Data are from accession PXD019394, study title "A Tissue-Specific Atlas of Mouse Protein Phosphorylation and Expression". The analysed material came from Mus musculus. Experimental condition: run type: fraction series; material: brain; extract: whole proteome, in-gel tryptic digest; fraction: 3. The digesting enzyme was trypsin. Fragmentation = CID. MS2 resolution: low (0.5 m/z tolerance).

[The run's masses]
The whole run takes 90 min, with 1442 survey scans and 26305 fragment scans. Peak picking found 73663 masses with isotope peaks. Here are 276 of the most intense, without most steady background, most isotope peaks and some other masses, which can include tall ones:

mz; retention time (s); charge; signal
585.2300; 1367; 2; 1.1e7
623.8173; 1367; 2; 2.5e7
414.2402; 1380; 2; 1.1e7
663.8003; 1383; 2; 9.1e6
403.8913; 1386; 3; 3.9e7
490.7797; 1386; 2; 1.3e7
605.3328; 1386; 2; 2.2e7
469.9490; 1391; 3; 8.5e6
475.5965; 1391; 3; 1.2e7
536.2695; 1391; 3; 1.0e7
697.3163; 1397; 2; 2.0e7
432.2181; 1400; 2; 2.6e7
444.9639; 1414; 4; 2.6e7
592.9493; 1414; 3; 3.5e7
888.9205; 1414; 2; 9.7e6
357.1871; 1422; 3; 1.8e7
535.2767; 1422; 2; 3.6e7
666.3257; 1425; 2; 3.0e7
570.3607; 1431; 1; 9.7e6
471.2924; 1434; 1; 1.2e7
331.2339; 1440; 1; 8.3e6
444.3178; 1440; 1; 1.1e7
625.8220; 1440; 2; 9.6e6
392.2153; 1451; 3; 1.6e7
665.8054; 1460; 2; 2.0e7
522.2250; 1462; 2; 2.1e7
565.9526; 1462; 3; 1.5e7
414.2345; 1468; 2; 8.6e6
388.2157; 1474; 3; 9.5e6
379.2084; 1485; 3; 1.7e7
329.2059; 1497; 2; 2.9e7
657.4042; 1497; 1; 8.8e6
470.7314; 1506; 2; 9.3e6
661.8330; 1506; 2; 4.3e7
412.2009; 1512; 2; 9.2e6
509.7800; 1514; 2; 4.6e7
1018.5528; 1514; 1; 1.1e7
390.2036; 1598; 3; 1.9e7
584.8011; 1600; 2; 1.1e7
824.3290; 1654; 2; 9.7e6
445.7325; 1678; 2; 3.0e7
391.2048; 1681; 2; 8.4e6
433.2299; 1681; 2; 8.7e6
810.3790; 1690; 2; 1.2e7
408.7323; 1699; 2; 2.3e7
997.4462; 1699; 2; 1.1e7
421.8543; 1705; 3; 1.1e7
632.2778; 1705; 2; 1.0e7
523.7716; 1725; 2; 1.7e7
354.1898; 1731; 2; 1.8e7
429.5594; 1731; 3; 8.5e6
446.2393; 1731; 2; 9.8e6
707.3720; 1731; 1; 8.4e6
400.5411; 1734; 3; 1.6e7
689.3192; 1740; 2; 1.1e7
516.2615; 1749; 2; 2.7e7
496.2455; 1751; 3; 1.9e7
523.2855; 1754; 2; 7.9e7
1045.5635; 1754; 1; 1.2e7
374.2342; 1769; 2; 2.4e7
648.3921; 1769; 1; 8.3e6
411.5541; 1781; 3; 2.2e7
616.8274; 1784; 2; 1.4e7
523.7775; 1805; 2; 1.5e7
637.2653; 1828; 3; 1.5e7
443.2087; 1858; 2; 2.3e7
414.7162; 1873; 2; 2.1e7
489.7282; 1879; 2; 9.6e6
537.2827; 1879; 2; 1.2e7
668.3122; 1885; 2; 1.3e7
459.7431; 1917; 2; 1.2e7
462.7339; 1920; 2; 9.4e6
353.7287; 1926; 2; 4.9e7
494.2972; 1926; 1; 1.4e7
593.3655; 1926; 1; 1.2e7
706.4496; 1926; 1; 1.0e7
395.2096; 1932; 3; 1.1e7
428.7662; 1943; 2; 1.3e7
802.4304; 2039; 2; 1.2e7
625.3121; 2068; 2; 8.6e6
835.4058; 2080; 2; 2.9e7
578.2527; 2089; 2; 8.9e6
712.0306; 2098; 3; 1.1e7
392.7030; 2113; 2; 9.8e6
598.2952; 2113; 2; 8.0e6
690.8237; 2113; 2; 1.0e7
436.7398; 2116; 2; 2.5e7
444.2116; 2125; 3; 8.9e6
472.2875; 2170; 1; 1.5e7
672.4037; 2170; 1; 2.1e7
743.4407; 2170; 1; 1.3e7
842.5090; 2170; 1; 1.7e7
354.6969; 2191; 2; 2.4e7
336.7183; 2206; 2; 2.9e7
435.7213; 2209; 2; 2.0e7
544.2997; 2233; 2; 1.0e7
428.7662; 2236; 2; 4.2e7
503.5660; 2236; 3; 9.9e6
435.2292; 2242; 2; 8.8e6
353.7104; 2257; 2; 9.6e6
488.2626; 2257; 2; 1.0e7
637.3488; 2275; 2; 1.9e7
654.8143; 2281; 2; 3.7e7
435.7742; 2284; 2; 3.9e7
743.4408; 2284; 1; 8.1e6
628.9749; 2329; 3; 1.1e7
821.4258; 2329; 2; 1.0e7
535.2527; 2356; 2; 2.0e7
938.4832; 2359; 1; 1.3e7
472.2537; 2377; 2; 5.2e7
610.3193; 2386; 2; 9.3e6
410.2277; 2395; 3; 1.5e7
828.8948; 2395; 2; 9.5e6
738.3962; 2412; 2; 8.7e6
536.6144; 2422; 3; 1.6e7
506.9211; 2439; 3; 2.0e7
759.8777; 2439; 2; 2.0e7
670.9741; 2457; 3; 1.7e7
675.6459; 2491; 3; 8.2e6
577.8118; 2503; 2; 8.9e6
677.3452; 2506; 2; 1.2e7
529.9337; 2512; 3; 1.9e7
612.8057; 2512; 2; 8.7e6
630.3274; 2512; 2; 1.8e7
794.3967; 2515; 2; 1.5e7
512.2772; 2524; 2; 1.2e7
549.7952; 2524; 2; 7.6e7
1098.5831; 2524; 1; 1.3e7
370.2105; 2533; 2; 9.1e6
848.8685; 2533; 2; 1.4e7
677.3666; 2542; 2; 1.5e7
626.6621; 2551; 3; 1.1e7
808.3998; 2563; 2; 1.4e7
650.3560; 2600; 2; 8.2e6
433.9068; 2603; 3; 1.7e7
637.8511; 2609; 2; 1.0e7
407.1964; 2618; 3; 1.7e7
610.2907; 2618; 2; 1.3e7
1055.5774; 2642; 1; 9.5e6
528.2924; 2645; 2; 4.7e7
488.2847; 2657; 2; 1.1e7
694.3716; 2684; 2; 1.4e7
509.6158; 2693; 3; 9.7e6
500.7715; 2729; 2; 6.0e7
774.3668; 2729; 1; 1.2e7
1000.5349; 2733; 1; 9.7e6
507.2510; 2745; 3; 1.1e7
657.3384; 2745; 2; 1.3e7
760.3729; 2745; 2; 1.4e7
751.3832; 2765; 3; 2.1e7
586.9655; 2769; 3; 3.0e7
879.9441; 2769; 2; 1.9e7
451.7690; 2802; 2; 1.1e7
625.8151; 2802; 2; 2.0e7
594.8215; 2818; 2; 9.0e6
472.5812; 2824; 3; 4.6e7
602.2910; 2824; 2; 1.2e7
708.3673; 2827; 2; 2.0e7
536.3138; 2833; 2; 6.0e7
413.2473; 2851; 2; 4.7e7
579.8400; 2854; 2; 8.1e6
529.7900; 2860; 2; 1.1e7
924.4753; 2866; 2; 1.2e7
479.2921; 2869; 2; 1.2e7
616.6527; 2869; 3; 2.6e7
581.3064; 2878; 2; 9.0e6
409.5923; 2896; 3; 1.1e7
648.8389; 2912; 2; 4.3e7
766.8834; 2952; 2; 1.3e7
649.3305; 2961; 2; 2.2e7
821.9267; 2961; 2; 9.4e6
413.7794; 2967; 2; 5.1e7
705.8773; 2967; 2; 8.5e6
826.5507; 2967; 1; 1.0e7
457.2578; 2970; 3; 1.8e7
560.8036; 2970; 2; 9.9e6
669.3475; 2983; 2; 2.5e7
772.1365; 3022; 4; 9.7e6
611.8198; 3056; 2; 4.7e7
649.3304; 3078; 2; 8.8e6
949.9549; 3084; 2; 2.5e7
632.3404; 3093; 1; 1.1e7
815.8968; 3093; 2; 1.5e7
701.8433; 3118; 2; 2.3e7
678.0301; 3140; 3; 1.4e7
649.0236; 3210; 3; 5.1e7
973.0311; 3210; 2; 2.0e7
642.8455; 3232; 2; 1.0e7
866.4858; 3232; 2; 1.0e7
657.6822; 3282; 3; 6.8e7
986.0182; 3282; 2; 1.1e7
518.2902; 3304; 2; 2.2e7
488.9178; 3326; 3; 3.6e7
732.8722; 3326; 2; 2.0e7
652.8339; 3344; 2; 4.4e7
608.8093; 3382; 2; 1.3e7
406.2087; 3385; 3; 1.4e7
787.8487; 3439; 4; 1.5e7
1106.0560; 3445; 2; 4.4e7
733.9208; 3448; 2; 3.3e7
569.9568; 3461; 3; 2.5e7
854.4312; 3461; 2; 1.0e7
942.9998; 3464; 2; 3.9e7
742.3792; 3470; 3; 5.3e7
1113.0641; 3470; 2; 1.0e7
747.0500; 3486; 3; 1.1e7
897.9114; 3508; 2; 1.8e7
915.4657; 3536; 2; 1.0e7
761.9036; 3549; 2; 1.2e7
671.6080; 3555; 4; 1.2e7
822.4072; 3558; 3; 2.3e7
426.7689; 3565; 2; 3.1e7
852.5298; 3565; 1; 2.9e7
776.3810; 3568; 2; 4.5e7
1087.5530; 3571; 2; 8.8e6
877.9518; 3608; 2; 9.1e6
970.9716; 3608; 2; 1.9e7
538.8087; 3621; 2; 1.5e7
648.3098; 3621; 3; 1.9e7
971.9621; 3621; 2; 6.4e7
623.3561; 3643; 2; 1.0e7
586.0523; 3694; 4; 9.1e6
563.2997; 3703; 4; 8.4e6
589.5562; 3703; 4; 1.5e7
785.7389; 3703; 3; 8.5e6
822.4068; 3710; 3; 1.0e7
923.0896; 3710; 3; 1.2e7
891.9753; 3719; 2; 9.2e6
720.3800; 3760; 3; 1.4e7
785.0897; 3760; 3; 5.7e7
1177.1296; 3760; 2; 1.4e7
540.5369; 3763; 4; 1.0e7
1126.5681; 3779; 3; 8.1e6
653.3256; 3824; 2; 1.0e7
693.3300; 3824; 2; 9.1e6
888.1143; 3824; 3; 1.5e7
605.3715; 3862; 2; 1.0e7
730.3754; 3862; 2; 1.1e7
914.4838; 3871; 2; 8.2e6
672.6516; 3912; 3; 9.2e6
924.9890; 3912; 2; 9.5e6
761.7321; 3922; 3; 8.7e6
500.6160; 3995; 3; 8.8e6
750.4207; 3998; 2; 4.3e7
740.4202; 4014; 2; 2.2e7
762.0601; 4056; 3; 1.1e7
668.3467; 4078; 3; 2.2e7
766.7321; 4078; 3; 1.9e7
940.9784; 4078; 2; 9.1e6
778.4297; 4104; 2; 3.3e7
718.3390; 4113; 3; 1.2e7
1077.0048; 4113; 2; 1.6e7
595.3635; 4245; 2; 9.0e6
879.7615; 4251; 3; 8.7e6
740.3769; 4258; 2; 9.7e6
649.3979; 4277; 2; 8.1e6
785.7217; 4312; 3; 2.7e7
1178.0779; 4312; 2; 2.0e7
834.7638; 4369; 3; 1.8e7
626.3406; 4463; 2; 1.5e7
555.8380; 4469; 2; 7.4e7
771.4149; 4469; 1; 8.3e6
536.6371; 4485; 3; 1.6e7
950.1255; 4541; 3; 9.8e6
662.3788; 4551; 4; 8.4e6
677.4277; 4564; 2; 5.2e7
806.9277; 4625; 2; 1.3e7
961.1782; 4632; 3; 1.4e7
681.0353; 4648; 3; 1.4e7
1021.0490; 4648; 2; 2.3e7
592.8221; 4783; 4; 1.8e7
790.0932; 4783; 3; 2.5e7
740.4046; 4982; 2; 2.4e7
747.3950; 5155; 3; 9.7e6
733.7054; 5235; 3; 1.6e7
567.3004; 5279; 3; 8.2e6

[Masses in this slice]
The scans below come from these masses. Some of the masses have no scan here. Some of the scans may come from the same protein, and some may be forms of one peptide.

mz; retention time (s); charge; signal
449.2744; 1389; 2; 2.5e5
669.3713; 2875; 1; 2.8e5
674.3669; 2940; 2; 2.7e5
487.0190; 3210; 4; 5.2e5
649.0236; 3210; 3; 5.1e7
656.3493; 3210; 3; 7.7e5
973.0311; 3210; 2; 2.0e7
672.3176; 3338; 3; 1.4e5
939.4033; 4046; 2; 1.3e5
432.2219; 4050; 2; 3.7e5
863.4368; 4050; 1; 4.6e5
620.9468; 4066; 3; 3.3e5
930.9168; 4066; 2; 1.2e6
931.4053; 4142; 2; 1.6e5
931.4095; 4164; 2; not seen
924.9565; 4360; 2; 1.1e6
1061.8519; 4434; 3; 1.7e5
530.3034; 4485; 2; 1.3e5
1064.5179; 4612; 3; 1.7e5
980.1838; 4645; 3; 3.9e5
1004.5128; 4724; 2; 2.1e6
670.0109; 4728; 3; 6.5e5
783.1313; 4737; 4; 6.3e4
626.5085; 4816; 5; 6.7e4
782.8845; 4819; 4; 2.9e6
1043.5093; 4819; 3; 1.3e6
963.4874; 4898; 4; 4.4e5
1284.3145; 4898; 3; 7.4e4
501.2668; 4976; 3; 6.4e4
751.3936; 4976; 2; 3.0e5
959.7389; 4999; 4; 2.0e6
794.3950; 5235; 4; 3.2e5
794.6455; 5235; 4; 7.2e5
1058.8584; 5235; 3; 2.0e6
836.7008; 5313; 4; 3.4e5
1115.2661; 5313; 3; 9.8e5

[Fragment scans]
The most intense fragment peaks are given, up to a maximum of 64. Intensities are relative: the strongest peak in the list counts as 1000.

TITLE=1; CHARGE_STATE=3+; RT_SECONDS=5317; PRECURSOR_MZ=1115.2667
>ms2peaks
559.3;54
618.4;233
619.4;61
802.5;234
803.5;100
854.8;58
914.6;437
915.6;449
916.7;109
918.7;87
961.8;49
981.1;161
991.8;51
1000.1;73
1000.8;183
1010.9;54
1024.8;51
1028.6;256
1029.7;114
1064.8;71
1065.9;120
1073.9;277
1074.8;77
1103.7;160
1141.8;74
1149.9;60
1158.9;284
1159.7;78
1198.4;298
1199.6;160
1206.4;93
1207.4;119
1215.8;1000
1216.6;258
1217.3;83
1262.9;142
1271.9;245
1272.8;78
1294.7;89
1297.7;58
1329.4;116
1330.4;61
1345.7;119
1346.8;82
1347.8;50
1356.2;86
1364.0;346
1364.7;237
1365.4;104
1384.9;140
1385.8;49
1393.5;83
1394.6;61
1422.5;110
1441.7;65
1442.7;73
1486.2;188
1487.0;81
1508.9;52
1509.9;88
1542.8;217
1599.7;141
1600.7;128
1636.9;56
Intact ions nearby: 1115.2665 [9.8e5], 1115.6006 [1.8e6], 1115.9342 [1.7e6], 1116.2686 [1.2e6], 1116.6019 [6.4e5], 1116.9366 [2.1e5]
What each peak is:
  559.3 y_5
  802.5 y_7 +DQ
  915.6 y_8 +L
  1028.6 y_9 +L
  1141.8 y_10 +I
  1345.7 y_12 +FG
  1508.9 y_13 +Y
  1636.9 y_14 +Q
  1215.8 y_22^2
  1364.0 y_25^2 +PAQ
  618.4 b_5
  914.6 b_8 +PAQ
  1297.7 b_12
  854.8 b_16^2
  918.7 b_17^2 +Q
  1000.1 b_18^2 +Y
  1073.9 b_19^2 +F
  1158.9 b_21^2 +GI
  1271.9 b_23^2 +LL
  1329.4 b_24^2 +D
  1393.5 b_25^2 +Q
  1486.2 b_27^2 +GQ
  1599.7 b_29^2 +LN
  1064.8 b_19-18^2
  1149.9 b_21-18^2
  1206.4 b_22-18^2
  1262.9 b_23-18^2
  619.4 b_5 M+1
  803.5 y_7 M+1
  916.7 y_8 M+1
  1029.7 y_9 M+1
  1346.8 y_12 M+1
Likeliest peptide: RFQSVPAQPGQTSPLLQYFGILLDQGQLNK [almost certain]
Source protein: Clathrin heavy chain 1 (Cltc, Q68FD5)

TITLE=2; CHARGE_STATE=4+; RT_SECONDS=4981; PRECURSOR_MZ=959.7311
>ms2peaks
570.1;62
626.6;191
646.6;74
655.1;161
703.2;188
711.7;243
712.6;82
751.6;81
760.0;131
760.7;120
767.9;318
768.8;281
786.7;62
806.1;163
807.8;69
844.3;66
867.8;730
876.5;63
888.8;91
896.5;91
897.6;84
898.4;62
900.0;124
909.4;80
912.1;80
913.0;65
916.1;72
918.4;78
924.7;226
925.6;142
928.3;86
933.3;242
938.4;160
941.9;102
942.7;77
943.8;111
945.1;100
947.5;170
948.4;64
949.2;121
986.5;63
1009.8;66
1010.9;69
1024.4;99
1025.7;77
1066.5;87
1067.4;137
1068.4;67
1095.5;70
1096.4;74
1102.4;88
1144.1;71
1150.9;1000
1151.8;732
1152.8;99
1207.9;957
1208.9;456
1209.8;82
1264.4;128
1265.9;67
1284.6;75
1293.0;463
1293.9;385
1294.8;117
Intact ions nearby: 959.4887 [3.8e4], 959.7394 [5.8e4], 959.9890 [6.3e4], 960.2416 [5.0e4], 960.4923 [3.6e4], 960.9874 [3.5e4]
What each peak is:
  924.7 y_15^2
  1009.8 y_17^2 +IG
  1066.5 y_18^2 +N
  1102.4 y_19^2 +A
  1150.9 y_20^2 +P
  1207.9 y_21^2 +N[+0.9840]
  1293.0 y_23^2 +GI
  938.4 y_25^3 +NL
  896.5 b_7
  1024.4 b_8 +Q
  626.6 b_10^2 +NL
  655.1 b_11^2 or b_5
  711.7 b_12^2 or y_18^3
Likeliest peptide: FQEHLQLQNLGIN[+0.9840]PANIGFSTLTMESDKFIC[+57.0215]IR [less likely] or FQEHLQLQNLGINPAN[+0.9840]IGFSTLTMESDKFIC[+57.0215]IR [less likely] or FQEHLQLQN[+0.9840]LGINPANIGFSTLTMESDKFIC[+57.0215]IR [less likely]
Source protein: Clathrin heavy chain 1 (Cltc, Q68FD5), if the peptide is right

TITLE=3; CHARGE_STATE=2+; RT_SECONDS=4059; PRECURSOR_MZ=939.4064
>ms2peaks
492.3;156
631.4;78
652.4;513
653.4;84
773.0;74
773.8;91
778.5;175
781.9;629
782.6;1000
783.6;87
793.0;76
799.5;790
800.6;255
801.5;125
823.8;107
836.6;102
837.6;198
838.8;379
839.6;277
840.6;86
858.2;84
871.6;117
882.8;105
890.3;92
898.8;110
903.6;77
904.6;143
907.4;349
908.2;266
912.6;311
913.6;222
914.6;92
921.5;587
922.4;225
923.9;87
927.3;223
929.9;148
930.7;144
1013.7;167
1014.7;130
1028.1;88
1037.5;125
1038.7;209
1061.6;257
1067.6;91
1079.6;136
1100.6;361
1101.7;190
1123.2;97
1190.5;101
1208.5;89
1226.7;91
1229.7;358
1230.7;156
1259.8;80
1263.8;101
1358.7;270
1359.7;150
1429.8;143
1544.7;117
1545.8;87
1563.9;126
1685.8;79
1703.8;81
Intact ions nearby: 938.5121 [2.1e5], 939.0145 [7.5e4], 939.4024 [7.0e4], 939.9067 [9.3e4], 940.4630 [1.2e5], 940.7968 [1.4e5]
What each peak is:
  492.3 y_4
  652.4 y_5 +C[+57.0215]
  799.5 y_6 +F
  912.6 y_7 +L
  1013.7 y_8 +T
  1100.6 y_9 +S
  1229.7 y_10 +E
  1358.7 y_11 +E
  1429.8 y_12 +A
  1544.7 y_13 +N[+0.9840]
  773.0 y_13^2
  778.5 b_7
  1079.6 b_10 +STL
  1226.7 b_11 +F
  1703.8 b_15
  631.4 b_6-18
  1208.5 b_11-18
  1685.8 b_15-18
  653.4 y_5 M+1
  800.6 y_6 M+1
  913.6 y_7 M+1
  1014.7 y_8 M+1
  1101.7 y_9 M+1
  1230.7 y_10 M+1
  1359.7 y_11 M+1
  1545.8 y_13 M+1
Likeliest peptide: M[+15.9949]EGN[+0.9840]AEESTLFC[+57.0215]FAVR [almost certain]
Source protein: Clathrin heavy chain 1 (Cltc, Q68FD5)

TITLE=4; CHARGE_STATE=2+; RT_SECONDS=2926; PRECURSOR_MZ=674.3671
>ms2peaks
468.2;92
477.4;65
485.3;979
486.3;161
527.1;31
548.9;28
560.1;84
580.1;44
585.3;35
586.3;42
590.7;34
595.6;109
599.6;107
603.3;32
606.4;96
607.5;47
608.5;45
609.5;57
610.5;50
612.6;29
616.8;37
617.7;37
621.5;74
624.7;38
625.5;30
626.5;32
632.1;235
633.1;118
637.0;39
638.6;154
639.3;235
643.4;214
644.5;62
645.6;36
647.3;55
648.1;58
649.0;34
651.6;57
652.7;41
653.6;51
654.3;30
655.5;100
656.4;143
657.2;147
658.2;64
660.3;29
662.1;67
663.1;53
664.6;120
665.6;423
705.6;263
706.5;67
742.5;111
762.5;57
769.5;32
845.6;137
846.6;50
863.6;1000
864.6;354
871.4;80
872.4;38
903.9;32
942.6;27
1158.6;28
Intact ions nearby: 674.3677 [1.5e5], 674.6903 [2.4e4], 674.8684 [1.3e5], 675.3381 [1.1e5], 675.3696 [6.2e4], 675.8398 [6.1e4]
What each peak is:
  485.3 y_5
  586.3 y_6 +T
  643.4 y_7 +G
  742.5 y_8 +V
  871.4 y_9 +E
  477.4 b_4
  606.4 b_5 +E
  705.6 b_6 +V
  762.5 b_7 +G
  863.6 b_8 +T
  1158.6 b_11 +PPT
  468.2 y_5-17
  845.6 b_8-18
  942.6 b_9-18
  665.6 parent-18^2
  486.3 y_5 M+1
  607.5 b_5 M+1
  644.5 y_7 M+1
  706.5 b_6 M+1
  846.6 b_8-18 M+1
  864.6 b_8 M+1
  872.4 y_9 M+1
Likeliest peptide: LHIIEVGTPPTGN [almost certain]
Source protein: Clathrin heavy chain 1 (Cltc, Q68FD5)

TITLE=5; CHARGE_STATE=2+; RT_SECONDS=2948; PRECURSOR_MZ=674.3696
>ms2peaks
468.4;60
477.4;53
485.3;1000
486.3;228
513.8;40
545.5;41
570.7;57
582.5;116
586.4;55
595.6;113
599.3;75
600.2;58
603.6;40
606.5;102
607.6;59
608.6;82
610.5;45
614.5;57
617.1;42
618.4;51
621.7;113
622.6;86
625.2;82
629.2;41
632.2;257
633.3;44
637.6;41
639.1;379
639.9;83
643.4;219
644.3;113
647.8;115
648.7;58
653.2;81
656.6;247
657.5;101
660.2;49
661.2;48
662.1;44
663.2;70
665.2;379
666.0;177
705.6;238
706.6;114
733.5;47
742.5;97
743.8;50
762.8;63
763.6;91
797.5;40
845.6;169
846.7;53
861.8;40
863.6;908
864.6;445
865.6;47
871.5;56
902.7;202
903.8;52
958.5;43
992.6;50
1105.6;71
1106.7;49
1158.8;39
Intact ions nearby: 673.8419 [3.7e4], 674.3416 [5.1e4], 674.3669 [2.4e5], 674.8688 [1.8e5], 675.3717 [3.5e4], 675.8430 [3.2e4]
The same precursor as scan 4 and at about the same time. The peaks in common include that scan's b_6, b_8, b_11, y_5, y_6, y_7, y_8 and y_9.
What each peak is:
  485.3 y_5
  586.4 y_6 +T
  643.4 y_7 +G
  742.5 y_8 +V
  871.5 y_9 +E
  477.4 b_4
  606.5 b_5 +E
  705.6 b_6 +V
  863.6 b_8 +GT
  1158.8 b_11 +PPT
  608.6 b_12^2 +G
  468.4 y_5-17
  845.6 b_8-18
  665.2 parent-18^2
  486.3 y_5 M+1
  644.3 y_7 M+1
  706.6 b_6 M+1
  846.7 b_8-18 M+1
  864.6 b_8 M+1
Likeliest peptide: LHIIEVGTPPTGN [almost certain]
Source protein: Clathrin heavy chain 1 (Cltc, Q68FD5)

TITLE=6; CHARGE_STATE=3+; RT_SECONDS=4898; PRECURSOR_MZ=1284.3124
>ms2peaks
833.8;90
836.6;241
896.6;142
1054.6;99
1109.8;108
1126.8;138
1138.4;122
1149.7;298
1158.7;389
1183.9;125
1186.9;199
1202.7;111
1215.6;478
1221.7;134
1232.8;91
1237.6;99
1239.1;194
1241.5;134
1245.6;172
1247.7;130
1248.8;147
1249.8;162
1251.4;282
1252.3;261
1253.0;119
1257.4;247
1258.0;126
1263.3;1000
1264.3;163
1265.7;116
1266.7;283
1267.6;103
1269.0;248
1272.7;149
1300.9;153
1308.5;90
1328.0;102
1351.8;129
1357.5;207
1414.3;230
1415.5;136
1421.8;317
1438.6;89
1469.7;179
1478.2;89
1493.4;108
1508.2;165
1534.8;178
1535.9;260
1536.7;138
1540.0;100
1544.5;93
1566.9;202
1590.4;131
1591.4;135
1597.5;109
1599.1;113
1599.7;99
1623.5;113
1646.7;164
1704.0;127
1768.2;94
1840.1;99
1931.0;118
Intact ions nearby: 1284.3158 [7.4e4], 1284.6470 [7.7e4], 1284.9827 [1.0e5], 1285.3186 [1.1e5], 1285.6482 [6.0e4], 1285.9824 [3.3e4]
What each peak is:
  836.6 y_6
  1415.5 y_11
  1158.7 y_20^2
  1215.6 y_21^2 +N
  1300.9 y_23^2 +GI
  1357.5 y_24^2 +L
  1414.3 y_25^2 +N
  1478.2 y_26^2 +Q
  1534.8 y_27^2 +L
  1599.1 y_28^2 +Q
  896.6 b_7
  1421.8 b_12
  1535.9 b_13 +N
  1704.0 b_15 +PA
  1931.0 b_17 +NI
  1508.2 b_27^2
  1263.3 y_22-18^2
Likeliest peptide: FQEHLQLQNLGINPANIGFSTLTM[+15.9949]ESDKFIC[+57.0215]IR [highly likely]
Source protein: Clathrin heavy chain 1 (Cltc, Q68FD5)

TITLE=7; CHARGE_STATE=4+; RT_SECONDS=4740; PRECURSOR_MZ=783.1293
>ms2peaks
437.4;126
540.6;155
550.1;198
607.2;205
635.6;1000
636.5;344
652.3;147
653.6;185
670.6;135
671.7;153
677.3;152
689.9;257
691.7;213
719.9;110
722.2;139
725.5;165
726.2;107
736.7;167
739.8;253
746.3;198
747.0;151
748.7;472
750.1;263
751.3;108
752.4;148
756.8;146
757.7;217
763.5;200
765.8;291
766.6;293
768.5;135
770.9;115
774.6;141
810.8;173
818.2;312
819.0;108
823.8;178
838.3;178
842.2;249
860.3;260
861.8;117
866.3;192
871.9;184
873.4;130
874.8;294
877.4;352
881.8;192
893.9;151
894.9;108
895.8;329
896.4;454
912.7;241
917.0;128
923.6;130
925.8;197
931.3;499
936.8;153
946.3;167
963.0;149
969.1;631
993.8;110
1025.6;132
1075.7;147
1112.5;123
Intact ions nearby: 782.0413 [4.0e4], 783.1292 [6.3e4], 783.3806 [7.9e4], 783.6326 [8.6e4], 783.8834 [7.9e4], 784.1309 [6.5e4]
What each peak is: none made
Likeliest peptide: not identified

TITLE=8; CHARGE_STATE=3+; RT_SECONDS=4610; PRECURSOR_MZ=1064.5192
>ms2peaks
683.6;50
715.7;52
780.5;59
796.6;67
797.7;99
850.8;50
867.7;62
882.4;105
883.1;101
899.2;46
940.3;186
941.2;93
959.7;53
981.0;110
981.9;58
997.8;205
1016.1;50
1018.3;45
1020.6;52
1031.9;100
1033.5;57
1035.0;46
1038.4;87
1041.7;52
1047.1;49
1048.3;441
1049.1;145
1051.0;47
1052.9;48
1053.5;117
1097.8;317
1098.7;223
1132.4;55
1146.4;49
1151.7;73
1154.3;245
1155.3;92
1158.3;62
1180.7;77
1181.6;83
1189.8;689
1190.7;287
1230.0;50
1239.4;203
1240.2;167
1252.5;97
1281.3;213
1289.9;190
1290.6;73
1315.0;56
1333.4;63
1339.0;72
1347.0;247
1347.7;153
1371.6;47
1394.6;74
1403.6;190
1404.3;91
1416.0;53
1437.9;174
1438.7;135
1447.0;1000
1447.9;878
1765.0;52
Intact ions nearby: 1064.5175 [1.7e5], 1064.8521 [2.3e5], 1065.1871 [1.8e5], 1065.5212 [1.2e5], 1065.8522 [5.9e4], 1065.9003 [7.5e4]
What each peak is:
  1020.6 y_9
  882.4 y_15^2
  940.3 y_16^2 +N[+0.9840]
  997.8 y_17^2 +D
  1048.3 y_18^2 +T
  1154.3 y_20^2 +LV
  1189.8 y_21^2 +A
  1239.4 y_22^2 +V
  1289.9 y_23^2 +T
  1347.0 y_24^2 +N
  1403.6 y_25^2 +L
  1447.0 y_26^2 +S
  1437.9 y_26-18^2
  1181.6 b_11-17
  1097.8 y_19^2 or b_10
Likeliest peptide: WISLNTVALVTDN[+0.9840]AVYHWSM[+15.9949]EGESQPVK [more likely than not] or WISLNTVALVTDNAVYHWSM[+15.9949]EGESQ[+0.9840]PVK [less likely]
Source protein: Clathrin heavy chain 1 (Cltc, Q68FD5), if the peptide is right

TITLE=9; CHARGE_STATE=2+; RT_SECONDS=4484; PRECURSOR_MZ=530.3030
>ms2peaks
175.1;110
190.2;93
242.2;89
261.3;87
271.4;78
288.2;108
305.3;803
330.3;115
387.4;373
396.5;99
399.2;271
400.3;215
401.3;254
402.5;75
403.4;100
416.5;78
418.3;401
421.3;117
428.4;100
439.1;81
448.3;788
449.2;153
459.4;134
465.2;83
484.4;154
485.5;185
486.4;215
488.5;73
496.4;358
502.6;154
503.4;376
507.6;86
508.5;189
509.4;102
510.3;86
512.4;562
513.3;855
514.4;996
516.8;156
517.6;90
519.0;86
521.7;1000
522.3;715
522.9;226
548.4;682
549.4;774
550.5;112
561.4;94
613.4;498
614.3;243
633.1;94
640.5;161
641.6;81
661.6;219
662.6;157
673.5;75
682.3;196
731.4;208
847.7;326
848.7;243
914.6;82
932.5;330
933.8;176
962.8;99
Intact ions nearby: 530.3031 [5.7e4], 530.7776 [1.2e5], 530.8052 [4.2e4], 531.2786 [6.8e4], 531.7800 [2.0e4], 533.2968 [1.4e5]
What each peak is:
  175.1 y_1 +R
  288.2 y_2 +L
  401.3 y_3 +L
  548.4 y_4 +F
  661.6 y_5 +I
  847.7 y_6 +W
  399.2 b_3 +PDW
  512.4 b_4 +I
  271.4 y_2-17
  484.4 a_4
  521.7 parent-18^2
  402.5 y_3 M+1
Likeliest peptide: PDWIFLLR [almost certain]
Source protein: Clathrin heavy chain 1 (Cltc, Q68FD5)

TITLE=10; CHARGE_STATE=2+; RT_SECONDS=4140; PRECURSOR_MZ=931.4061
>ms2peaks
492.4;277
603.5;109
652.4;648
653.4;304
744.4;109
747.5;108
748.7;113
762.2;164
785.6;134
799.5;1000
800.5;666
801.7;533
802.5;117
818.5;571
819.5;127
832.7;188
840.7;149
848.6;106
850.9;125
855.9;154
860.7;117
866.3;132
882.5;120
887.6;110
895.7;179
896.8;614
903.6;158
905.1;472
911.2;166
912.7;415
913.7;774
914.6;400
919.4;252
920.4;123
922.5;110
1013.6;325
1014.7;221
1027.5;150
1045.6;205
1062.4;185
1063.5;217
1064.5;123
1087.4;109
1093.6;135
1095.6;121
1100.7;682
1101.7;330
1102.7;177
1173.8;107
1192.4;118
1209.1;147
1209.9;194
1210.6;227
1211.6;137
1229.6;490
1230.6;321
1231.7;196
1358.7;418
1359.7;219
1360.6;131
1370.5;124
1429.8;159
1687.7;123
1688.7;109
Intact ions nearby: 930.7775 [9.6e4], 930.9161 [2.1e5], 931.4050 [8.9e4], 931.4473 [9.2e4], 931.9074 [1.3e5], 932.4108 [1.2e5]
Relative to scan 3, this peptide measures about 16.00 Da lighter. Recurring here: that scan's y_5, y_6, y_7, y_8, y_9, y_10, y_11 and y_12. Shifted by that mass: scan 3's b_7 to 762.2, b_10 to 1063.5, b_11 to 1210.6, b_15 to 1687.7.
What each peak is:
  492.4 y_4
  652.4 y_5 +C[+57.0215]
  799.5 y_6 +F
  912.7 y_7 +L
  1013.6 y_8 +T
  1100.7 y_9 +S
  1229.6 y_10 +E
  1358.7 y_11 +E
  1429.8 y_12 +A
  762.2 b_7
  1063.5 b_10 +STL
  1210.6 b_11 +F
  1370.5 b_12 +C[+57.0215]
  1687.7 b_15 +FAV
  744.4 b_7-18
  1045.6 b_10-18
  653.4 y_5 M+1
  800.5 y_6 M+1
  1014.7 y_8 M+1
  1064.5 b_10 M+1
  1101.7 y_9 M+1
  1211.6 b_11 M+1
  1230.6 y_10 M+1
  1359.7 y_11 M+1
  1688.7 b_15 M+1
Likeliest peptide: MEGN[+0.9840]AEESTLFC[+57.0215]FAVR [highly likely]
Source protein: Clathrin heavy chain 1 (Cltc, Q68FD5)

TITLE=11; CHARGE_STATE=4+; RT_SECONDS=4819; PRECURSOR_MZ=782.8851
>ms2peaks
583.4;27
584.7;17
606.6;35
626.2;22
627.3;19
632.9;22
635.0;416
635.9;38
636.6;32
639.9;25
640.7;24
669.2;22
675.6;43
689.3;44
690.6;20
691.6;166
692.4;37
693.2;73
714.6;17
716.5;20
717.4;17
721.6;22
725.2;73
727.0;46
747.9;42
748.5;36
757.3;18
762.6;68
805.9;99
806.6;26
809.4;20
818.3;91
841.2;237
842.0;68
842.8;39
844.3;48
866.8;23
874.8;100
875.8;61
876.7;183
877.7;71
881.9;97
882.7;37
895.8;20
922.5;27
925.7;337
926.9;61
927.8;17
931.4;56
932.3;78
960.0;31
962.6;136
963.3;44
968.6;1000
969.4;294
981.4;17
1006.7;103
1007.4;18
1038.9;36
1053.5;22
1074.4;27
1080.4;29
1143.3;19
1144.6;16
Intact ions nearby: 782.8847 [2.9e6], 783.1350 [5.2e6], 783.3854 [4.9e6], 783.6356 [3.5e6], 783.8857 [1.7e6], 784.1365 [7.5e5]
What each peak is:
  635.0 y_10^2
  841.2 y_14^2
  876.7 y_15^2 +A
  925.7 y_16^2 +V
  805.9 y_21^3
  968.6 y_25^3
  1053.5 b_9
  818.3 b_15^2
  874.8 b_16^2 +I
  691.6 y_11^2 or y_5
Likeliest peptide: LLEMNLMHAPQVADAILGNQMFTHYDR [almost certain]
Source protein: Clathrin heavy chain 1 (Cltc, Q68FD5)

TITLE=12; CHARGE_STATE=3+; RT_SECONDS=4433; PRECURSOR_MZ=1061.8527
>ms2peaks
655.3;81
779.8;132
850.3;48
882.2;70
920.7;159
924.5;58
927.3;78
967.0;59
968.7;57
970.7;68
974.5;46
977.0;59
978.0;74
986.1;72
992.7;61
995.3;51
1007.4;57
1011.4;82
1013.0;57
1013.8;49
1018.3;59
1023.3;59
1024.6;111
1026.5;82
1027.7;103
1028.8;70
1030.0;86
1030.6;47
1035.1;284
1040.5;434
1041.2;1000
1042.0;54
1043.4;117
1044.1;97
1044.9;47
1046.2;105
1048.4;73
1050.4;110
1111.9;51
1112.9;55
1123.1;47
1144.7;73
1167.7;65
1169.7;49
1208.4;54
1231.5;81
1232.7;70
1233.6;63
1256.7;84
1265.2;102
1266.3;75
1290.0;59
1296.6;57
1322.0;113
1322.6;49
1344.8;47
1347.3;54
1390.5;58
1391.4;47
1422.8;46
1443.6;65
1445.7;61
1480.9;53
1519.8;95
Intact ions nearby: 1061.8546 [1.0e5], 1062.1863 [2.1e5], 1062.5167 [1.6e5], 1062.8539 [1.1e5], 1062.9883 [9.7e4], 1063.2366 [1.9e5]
What each peak is: none made
Likeliest peptide: no confident match

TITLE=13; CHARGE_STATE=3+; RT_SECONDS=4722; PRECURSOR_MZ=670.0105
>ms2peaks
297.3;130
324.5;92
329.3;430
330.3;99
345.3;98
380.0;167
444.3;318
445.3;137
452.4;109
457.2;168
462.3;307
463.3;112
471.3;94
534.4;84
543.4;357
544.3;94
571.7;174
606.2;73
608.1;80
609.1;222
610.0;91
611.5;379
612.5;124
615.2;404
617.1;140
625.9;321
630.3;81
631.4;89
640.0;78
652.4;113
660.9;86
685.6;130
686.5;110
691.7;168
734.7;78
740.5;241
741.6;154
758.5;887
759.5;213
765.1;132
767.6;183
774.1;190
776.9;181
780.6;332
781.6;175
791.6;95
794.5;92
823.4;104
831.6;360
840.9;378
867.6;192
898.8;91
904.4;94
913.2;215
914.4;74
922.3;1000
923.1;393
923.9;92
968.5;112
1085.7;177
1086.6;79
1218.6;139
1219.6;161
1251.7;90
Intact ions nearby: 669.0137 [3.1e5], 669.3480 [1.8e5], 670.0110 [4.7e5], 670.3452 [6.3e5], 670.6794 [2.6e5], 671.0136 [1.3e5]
What each peak is:
  329.3 y_2 +YF
  457.2 y_3 +Q
  780.6 y_6 +PLL
  867.6 y_7 +S
  968.5 y_8 +T
  462.3 b_4
  630.3 b_6 +PA
  758.5 b_7 +Q
  571.7 b_11^2
  615.2 b_12^2 +S
  840.9 b_16^2
  922.3 b_17^2 +Y
  345.3 b_3-18
  444.3 b_4-18
  740.5 b_7-18
  767.6 b_15-18^2
  831.6 b_16-18^2
  913.2 b_17-18^2
  463.3 b_4 M+1
  759.5 b_7 M+1
  781.6 y_6 M+1
Likeliest peptide: FQSVPAQPGQTSPLLQYF [highly likely]
Source protein: Clathrin heavy chain 1 (Cltc, Q68FD5)

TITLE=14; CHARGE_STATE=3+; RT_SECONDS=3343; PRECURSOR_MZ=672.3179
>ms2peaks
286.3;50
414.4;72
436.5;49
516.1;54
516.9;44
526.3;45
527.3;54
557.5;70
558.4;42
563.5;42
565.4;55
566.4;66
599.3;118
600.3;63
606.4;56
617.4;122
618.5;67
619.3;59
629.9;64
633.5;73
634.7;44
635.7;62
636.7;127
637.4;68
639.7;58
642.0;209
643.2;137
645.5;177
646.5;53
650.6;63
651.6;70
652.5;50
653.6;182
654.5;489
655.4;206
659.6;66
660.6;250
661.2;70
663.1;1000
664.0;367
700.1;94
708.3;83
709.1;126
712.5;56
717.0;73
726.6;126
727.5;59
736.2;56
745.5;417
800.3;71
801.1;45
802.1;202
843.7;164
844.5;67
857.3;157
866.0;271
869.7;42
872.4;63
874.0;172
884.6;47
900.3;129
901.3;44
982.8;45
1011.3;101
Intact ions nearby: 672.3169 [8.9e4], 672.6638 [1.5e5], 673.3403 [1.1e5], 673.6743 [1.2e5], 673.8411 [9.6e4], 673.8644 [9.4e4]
What each peak is:
  599.3 y_4
  872.4 y_6 +C[+57.0215]I
  566.4 y_9^2 +TGT
  527.3 b_4
  884.6 b_7 +DLE
  709.1 b_12^2
  874.0 y_14-18^2
  700.1 b_12-18^2
Likeliest peptide: IHLYDLETGTC[+57.0215]IYM[+15.9949]NR [almost certain]
Source protein: Clathrin heavy chain 1 (Cltc, Q68FD5)

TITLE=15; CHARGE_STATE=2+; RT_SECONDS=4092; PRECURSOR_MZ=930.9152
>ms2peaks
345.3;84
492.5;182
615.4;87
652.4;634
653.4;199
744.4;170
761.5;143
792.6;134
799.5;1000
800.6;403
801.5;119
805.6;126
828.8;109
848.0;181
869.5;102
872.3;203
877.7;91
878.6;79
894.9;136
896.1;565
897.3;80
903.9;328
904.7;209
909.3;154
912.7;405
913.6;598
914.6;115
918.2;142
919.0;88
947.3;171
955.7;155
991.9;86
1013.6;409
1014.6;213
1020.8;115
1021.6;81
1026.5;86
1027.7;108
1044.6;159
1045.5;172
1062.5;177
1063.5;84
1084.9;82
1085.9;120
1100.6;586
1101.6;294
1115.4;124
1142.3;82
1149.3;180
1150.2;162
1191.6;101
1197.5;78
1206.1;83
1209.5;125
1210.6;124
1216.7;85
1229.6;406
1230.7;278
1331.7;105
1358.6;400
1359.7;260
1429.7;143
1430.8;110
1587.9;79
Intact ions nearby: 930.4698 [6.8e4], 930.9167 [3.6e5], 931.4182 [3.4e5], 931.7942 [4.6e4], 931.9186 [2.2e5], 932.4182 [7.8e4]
Compared with scan 10, this peptide measures about 0.98 Da lighter. The peaks in common include that scan's y_5, y_6, y_7, y_8, y_9, y_10, y_11 and y_12.
What each peak is:
  345.3 y_3 +AVR
  492.5 y_4 +F
  652.4 y_5 +C[+57.0215]
  799.5 y_6 +F
  912.7 y_7 +L
  1013.6 y_8 +T
  1100.6 y_9 +S
  1229.6 y_10 +E
  1358.6 y_11 +E
  1429.7 y_12 +A
  761.5 b_7
  1062.5 b_10 +STL
  1209.5 b_11 +F
  1587.9 b_14 +C[+57.0215]FA
  744.4 b_7-17
  1044.6 b_10-18
  1045.5 b_10-17
  1191.6 b_11-18
  615.4 b_6-17 or y_10^2
  653.4 y_5 M+1
  800.6 y_6 M+1
  1014.6 y_8 M+1
  1063.5 b_10 M+1
  1101.6 y_9 M+1
  1230.7 y_10 M+1
  1359.7 y_11 M+1
  1430.8 y_12 M+1
Likeliest peptide: MEGNAEESTLFC[+57.0215]FAVR [almost certain]
Source protein: Clathrin heavy chain 1 (Cltc, Q68FD5)

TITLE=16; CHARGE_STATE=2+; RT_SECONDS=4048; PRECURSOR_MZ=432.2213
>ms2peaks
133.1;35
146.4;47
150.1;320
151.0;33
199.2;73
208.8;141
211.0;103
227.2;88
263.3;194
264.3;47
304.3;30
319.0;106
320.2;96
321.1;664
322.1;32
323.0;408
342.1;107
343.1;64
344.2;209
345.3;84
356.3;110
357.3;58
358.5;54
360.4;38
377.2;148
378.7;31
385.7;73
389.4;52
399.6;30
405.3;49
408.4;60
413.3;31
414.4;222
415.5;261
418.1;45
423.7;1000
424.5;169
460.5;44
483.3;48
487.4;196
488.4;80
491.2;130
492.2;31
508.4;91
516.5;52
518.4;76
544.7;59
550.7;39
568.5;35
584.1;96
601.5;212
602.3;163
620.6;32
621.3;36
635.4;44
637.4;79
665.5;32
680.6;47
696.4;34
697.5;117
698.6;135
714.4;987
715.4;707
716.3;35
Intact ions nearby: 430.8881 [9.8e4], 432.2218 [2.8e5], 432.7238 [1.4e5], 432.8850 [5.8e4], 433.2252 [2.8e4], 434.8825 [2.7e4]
What each peak is:
  150.1 y_1 +M
  263.3 y_2 +L
  377.2 y_3 +N
  508.4 y_4 +M
  227.2 b_2 +LL
  356.3 b_3 +E
  487.4 b_4 +M
  601.5 b_5 +N
  714.4 b_6 +L
  491.2 y_4-17
  696.4 b_6-18
  697.5 b_6-17
  199.2 a_2
  423.7 parent-18^2
  488.4 b_4 M+1
  492.2 y_4-17 M+1
Likeliest peptide: LLEMNLM [almost certain]
Source protein: Clathrin heavy chain 1 (Cltc, Q68FD5)

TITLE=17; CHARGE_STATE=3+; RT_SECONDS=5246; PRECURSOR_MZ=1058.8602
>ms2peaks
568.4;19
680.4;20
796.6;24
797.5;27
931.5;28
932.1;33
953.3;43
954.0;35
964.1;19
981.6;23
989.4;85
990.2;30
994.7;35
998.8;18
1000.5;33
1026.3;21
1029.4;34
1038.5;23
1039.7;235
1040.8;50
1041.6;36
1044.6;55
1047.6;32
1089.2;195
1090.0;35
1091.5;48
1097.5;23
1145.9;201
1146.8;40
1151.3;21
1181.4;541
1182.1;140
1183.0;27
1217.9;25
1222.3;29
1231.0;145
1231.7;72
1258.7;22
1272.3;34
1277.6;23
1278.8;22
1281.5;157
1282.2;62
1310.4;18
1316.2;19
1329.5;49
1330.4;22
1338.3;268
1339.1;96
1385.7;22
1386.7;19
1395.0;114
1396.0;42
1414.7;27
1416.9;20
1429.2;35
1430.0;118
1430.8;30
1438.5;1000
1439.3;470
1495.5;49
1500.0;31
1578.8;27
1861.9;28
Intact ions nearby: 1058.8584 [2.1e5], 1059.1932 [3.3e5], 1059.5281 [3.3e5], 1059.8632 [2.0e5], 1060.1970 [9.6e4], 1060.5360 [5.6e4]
What each peak is:
  1091.5 y_10
  1277.6 y_11 +W
  1414.7 y_12 +H
  1861.9 y_16
  931.5 y_16^2
  989.4 y_17^2 +D
  1039.7 y_18^2 +T
  1089.2 y_19^2 +V
  1145.9 y_20^2 +L
  1181.4 y_21^2 +A
  1231.0 y_22^2 +V
  1281.5 y_23^2 +T
  1338.3 y_24^2 +N
  1395.0 y_25^2 +L
  1438.5 y_26^2 +S
  1097.5 b_10
  1416.9 b_25^2
  1430.0 y_26-17^2
  981.6 b_9-17
  1278.8 y_11 M+1
Likeliest peptide: WISLNTVALVTDNAVYHWSMEGESQPVK [almost certain]
Source protein: Clathrin heavy chain 1 (Cltc, Q68FD5)

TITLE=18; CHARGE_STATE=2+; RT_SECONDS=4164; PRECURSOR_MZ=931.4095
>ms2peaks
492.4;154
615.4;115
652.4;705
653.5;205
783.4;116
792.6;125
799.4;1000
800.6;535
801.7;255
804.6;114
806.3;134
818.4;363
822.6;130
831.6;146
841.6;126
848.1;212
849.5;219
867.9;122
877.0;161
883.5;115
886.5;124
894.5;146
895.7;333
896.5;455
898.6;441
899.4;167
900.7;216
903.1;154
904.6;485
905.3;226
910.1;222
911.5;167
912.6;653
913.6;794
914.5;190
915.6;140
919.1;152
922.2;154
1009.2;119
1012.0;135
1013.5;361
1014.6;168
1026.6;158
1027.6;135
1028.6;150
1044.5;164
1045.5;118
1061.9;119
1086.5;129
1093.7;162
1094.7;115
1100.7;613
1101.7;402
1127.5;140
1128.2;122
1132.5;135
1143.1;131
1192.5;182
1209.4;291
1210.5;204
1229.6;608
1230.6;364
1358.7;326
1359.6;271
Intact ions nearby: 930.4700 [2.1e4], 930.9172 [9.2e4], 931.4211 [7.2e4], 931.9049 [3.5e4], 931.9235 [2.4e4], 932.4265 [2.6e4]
Same precursor as scan 10 and at about the same time. The peaks in common include scan 10's y_4, y_5, y_6, y_7, y_8, y_9, y_10 and y_11.
What each peak is:
  492.4 y_4
  652.4 y_5 +C[+57.0215]
  799.4 y_6 +F
  912.6 y_7 +L
  1013.5 y_8 +T
  1100.7 y_9 +S
  1229.6 y_10 +E
  1358.7 y_11 +E
  894.5 y_7-18
  1192.5 b_11-18
  615.4 y_10^2 or b_6-18
  653.5 y_5 M+1
  800.6 y_6 M+1
  1014.6 y_8 M+1
  1101.7 y_9 M+1
  1230.6 y_10 M+1
  1359.6 y_11 M+1
Likeliest peptide: MEGN[+0.9840]AEESTLFC[+57.0215]FAVR [more likely than not] or MEGNAEESTLFC[+57.0215]FAVR picked at isotope +1 [less likely]
Source protein: Clathrin heavy chain 1 (Cltc, Q68FD5)

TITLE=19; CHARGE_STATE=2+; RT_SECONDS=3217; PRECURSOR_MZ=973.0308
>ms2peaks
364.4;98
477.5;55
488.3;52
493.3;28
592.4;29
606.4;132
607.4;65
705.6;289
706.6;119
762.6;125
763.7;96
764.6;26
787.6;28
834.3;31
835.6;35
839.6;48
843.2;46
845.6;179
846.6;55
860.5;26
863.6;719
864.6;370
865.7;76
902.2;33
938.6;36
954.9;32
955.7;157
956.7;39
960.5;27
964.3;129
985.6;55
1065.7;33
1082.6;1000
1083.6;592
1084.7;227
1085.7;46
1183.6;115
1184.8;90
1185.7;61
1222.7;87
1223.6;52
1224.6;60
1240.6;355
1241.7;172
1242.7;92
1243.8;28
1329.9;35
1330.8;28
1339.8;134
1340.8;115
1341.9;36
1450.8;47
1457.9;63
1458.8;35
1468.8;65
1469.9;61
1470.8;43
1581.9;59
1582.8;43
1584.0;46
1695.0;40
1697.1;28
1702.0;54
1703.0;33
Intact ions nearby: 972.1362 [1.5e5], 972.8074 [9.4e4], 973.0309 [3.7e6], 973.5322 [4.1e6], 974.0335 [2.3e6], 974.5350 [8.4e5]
Compared with scan 5, this peptide measures about 597.32 Da heavier. Recurring here: that scan's b_4, b_5, b_6 and b_8. Shifted by that mass: that scan's y_5 to 1082.6 (y_10 here), y_6 to 1183.6 (y_11 here), y_7 to 1240.6 (y_12 here), y_8 to 1339.8 (y_13 here), y_9 to 1468.8 (y_14 here).
What each peak is:
  488.3 y_4
  985.6 y_9
  493.3 y_9^2
  1082.6 y_10 +P
  1183.6 y_11 +T
  592.4 y_11^2
  1240.6 y_12 +G
  1339.8 y_13 +V
  1468.8 y_14 +E
  1581.9 y_15 +I
  1695.0 y_16 +I
  364.4 b_3 +LHI
  477.5 b_4 +I
  606.4 b_5 +E
  705.6 b_6 +V
  762.6 b_7 +G
  863.6 b_8 +T
  960.5 b_9 +P
  1329.9 b_13
  1457.9 b_14 +Q
  1702.0 b_16 +PF
  1065.7 y_10-17
  1222.7 y_12-18
  1450.8 y_14-18
  845.6 b_8-18
  835.6 a_8
  964.3 parent-18^2
  607.4 b_5 M+1
  706.6 b_6 M+1
  846.6 b_8-18 M+1
  864.6 b_8 M+1
  1083.6 y_10 M+1
  1184.8 y_11 M+1
  1241.7 y_12 M+1
  1330.8 b_13 M+1
  1340.8 y_13 M+1
  1458.8 b_14 M+1
  1469.9 y_14 M+1
  1582.8 y_15 M+1
  1703.0 b_16 M+1
Likeliest peptide: LHIIEVGTPPTGNQPFPK [almost certain]
Source protein: Clathrin heavy chain 1 (Cltc, Q68FD5)

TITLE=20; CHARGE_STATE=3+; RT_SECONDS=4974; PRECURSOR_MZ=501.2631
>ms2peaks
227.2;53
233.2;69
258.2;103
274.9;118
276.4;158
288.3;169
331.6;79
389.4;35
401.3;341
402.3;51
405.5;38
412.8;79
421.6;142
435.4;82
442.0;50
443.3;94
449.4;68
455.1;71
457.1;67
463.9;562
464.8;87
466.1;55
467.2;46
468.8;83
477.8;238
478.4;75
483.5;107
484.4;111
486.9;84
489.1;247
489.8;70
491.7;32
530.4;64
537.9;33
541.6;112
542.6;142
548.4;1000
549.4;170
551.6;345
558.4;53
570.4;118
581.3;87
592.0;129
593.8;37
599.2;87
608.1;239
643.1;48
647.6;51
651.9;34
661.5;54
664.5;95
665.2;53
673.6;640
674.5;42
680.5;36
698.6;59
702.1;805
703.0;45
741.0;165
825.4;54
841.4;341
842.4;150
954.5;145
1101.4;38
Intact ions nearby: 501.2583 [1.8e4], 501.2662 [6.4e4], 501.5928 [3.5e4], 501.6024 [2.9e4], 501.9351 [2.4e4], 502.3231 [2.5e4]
Compared with scan 9, the neutral mass is about 442.18 Da heavier. Recurring here: scan 9's y_2, y_3, y_4 and y_5. Moved by the same mass: that scan's b_3 to 841.4 (b_7 here), b_4 to 954.5 (b_8 here).
What each peak is:
  288.3 y_2 +LR
  401.3 y_3 +L
  548.4 y_4 +F
  274.9 y_4^2
  661.5 y_5 +I
  541.6 y_8^2 +PD[+21.9819]W
  592.0 y_9^2 +T
  673.6 y_10^2 +Y
  702.1 y_11^2 +G
  841.4 b_7
  421.6 b_7^2
  954.5 b_8 +I
  477.8 b_8^2
  1101.4 b_9 +F
  551.6 b_9^2
  608.1 b_10^2 +L
  530.4 y_4-18
  468.8 b_8-18^2
  664.5 b_11^2 or y_10-18^2
  402.3 y_3 M+1
  549.4 y_4 M+1
  842.4 b_7 M+1
Likeliest peptide: VGYTPDWIFLLR with a sodium ion in place of a proton (+21.982 Da); the site is not settled [highly likely]
Source protein: Clathrin heavy chain 1 (Cltc, Q68FD5)

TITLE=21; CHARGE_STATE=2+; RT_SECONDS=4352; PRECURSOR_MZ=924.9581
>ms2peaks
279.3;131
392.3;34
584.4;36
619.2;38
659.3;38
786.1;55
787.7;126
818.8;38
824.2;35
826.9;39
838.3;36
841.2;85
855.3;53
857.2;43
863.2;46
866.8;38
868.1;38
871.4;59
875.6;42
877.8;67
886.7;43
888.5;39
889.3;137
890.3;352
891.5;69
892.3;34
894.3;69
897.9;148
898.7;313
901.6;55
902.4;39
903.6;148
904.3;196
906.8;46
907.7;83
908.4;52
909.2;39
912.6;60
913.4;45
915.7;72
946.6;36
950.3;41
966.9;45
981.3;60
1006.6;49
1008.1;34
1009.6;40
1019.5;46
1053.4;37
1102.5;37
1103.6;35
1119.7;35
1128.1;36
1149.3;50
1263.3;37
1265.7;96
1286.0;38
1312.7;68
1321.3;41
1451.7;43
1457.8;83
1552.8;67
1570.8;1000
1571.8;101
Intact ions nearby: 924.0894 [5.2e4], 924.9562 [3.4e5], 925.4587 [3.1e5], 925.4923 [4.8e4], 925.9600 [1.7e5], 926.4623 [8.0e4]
What each peak is:
  279.3 y_2 +PY
  392.3 y_3 +I
  1006.6 y_8
  1265.7 y_10 +C[+57.0215]V
  1451.7 y_12 +SV
  584.4 b_6
  1457.8 b_13
  1570.8 b_14 +I
  1571.8 b_14 M+1
Likeliest peptide: GQVLSVC[+57.0215]VEEENIIPY [more likely than not]
Source protein: Clathrin heavy chain 1 (Cltc, Q68FD5), if the peptide is right

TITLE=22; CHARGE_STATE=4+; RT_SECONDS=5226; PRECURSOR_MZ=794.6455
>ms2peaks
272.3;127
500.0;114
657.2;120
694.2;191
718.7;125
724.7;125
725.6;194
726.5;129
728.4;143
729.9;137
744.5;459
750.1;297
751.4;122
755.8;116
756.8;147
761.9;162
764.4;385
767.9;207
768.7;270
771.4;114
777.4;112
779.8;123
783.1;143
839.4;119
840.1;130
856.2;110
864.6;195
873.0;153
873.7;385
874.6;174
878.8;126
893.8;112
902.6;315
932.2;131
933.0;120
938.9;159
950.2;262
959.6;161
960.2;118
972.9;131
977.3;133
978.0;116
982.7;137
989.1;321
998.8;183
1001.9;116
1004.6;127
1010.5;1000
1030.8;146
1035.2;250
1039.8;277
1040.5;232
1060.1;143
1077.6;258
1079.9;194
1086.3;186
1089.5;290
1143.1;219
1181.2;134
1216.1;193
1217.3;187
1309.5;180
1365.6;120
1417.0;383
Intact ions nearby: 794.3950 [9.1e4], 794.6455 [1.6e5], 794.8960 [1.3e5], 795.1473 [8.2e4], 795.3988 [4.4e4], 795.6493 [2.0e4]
What each peak is:
  744.5 y_7
  873.7 y_8 +E
  1004.6 y_9 +M
  839.4 y_14^2
  989.1 y_17^2 +DNA
  1039.8 y_18^2 +T
  1089.5 y_19^2 +V
  764.4 y_20^3 +L
  1181.2 y_21^2 +A
  959.6 y_26^3
  998.8 b_9
  750.1 b_14^2
  1086.3 b_19^2
  1216.1 b_21^2 +ME
  1309.5 b_23^2 +GE
  1417.0 b_25^2 +SQ
  272.3 a_2
Likeliest peptide: WISLNTVALVTDNAVYHWSMEGESQPVK picked at isotope +1 [about even] or WISLNTVALVTDN[+0.9840]AVYHWSMEGESQPVK [less likely]
Source protein: Clathrin heavy chain 1 (Cltc, Q68FD5), if the peptide is right

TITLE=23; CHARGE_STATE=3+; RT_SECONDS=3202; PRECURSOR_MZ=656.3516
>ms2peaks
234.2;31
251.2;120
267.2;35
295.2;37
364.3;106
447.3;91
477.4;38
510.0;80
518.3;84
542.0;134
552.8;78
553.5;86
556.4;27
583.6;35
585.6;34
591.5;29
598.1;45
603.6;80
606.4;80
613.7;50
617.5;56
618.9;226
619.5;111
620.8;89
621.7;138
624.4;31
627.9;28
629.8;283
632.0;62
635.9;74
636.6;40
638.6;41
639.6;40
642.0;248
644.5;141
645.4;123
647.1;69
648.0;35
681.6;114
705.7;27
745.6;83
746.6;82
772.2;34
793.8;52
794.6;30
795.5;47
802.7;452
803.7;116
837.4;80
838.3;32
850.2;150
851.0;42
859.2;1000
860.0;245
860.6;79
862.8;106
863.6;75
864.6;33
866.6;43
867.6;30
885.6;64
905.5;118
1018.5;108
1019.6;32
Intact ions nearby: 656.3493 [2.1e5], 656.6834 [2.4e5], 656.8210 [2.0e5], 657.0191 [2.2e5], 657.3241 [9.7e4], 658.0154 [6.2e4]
What each peak is: none made
Likeliest peptide: no reliable match

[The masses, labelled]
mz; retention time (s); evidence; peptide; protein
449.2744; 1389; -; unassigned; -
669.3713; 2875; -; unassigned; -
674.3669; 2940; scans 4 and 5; LHIIEVGTPPTGN; Cltc
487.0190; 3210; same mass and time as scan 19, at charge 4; LHIIEVGTPPTGNQPFPK; Cltc
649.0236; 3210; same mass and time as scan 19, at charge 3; LHIIEVGTPPTGNQPFPK; Cltc
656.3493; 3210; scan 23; unassigned; -
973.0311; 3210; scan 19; LHIIEVGTPPTGNQPFPK; Cltc
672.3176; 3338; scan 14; IHLYDLETGTC[+57.0215]IYM[+15.9949]NR; Cltc
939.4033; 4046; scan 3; M[+15.9949]EGN[+0.9840]AEESTLFC[+57.0215]FAVR; Cltc
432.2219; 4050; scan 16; LLEMNLM; Cltc
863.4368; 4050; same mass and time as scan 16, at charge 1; LLEMNLM; Cltc
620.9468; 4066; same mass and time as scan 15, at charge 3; MEGNAEESTLFC[+57.0215]FAVR; Cltc
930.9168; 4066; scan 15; MEGNAEESTLFC[+57.0215]FAVR; Cltc
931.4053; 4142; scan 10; MEGN[+0.9840]AEESTLFC[+57.0215]FAVR; Cltc
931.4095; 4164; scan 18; MEGN[+0.9840]AEESTLFC[+57.0215]FAVR (uncertain); Cltc
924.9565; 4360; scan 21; GQVLSVC[+57.0215]VEEENIIPY (uncertain); Cltc, if the peptide is right
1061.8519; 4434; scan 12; unassigned; -
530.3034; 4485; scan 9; PDWIFLLR; Cltc
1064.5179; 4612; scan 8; WISLNTVALVTDN[+0.9840]AVYHWSM[+15.9949]EGESQPVK (uncertain); Cltc, if the peptide is right
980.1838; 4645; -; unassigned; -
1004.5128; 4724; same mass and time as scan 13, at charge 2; FQSVPAQPGQTSPLLQYF; Cltc
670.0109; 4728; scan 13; FQSVPAQPGQTSPLLQYF; Cltc
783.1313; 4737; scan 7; unassigned; -
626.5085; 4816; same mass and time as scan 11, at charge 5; LLEMNLMHAPQVADAILGNQMFTHYDR; Cltc
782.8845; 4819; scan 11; LLEMNLMHAPQVADAILGNQMFTHYDR; Cltc
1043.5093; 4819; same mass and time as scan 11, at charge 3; LLEMNLMHAPQVADAILGNQMFTHYDR; Cltc
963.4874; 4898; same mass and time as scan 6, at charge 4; FQEHLQLQNLGINPANIGFSTLTM[+15.9949]ESDKFIC[+57.0215]IR; Cltc
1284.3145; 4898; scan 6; FQEHLQLQNLGINPANIGFSTLTM[+15.9949]ESDKFIC[+57.0215]IR; Cltc
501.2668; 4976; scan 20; VGYTPDWIFLLR with a sodium ion in place of a proton (+21.982 Da) (unlocalised); Cltc
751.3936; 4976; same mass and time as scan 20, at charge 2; VGYTPDWIFLLR with a sodium ion in place of a proton (+21.982 Da) (unlocalised); Cltc
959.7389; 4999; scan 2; FQEHLQLQNLGIN[+0.9840]PANIGFSTLTMESDKFIC[+57.0215]IR (only a guess); Cltc, if the peptide is right
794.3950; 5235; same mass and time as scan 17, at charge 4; WISLNTVALVTDNAVYHWSMEGESQPVK; Cltc
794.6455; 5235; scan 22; WISLNTVALVTDNAVYHWSMEGESQPVK picked at isotope +1 (only a guess); Cltc, if the peptide is right
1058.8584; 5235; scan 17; WISLNTVALVTDNAVYHWSMEGESQPVK; Cltc
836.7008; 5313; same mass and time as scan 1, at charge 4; RFQSVPAQPGQTSPLLQYFGILLDQGQLNK; Cltc
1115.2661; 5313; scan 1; RFQSVPAQPGQTSPLLQYFGILLDQGQLNK; Cltc

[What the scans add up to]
- Scans 1, 3, 4, 5, 6, 9, 10, 11, 13, 14, 15, 16, 17, 18, 19 and 20: 12 peptides of Clathrin heavy chain 1 (Cltc, Q68FD5). These scans cover residues 9-41, 113-140, 206-221, 228-245, 282-297, 400-429, 508-519 and 584-610 of its 1675 residues. Scans 2, 8, 21 and 22 may belong here too.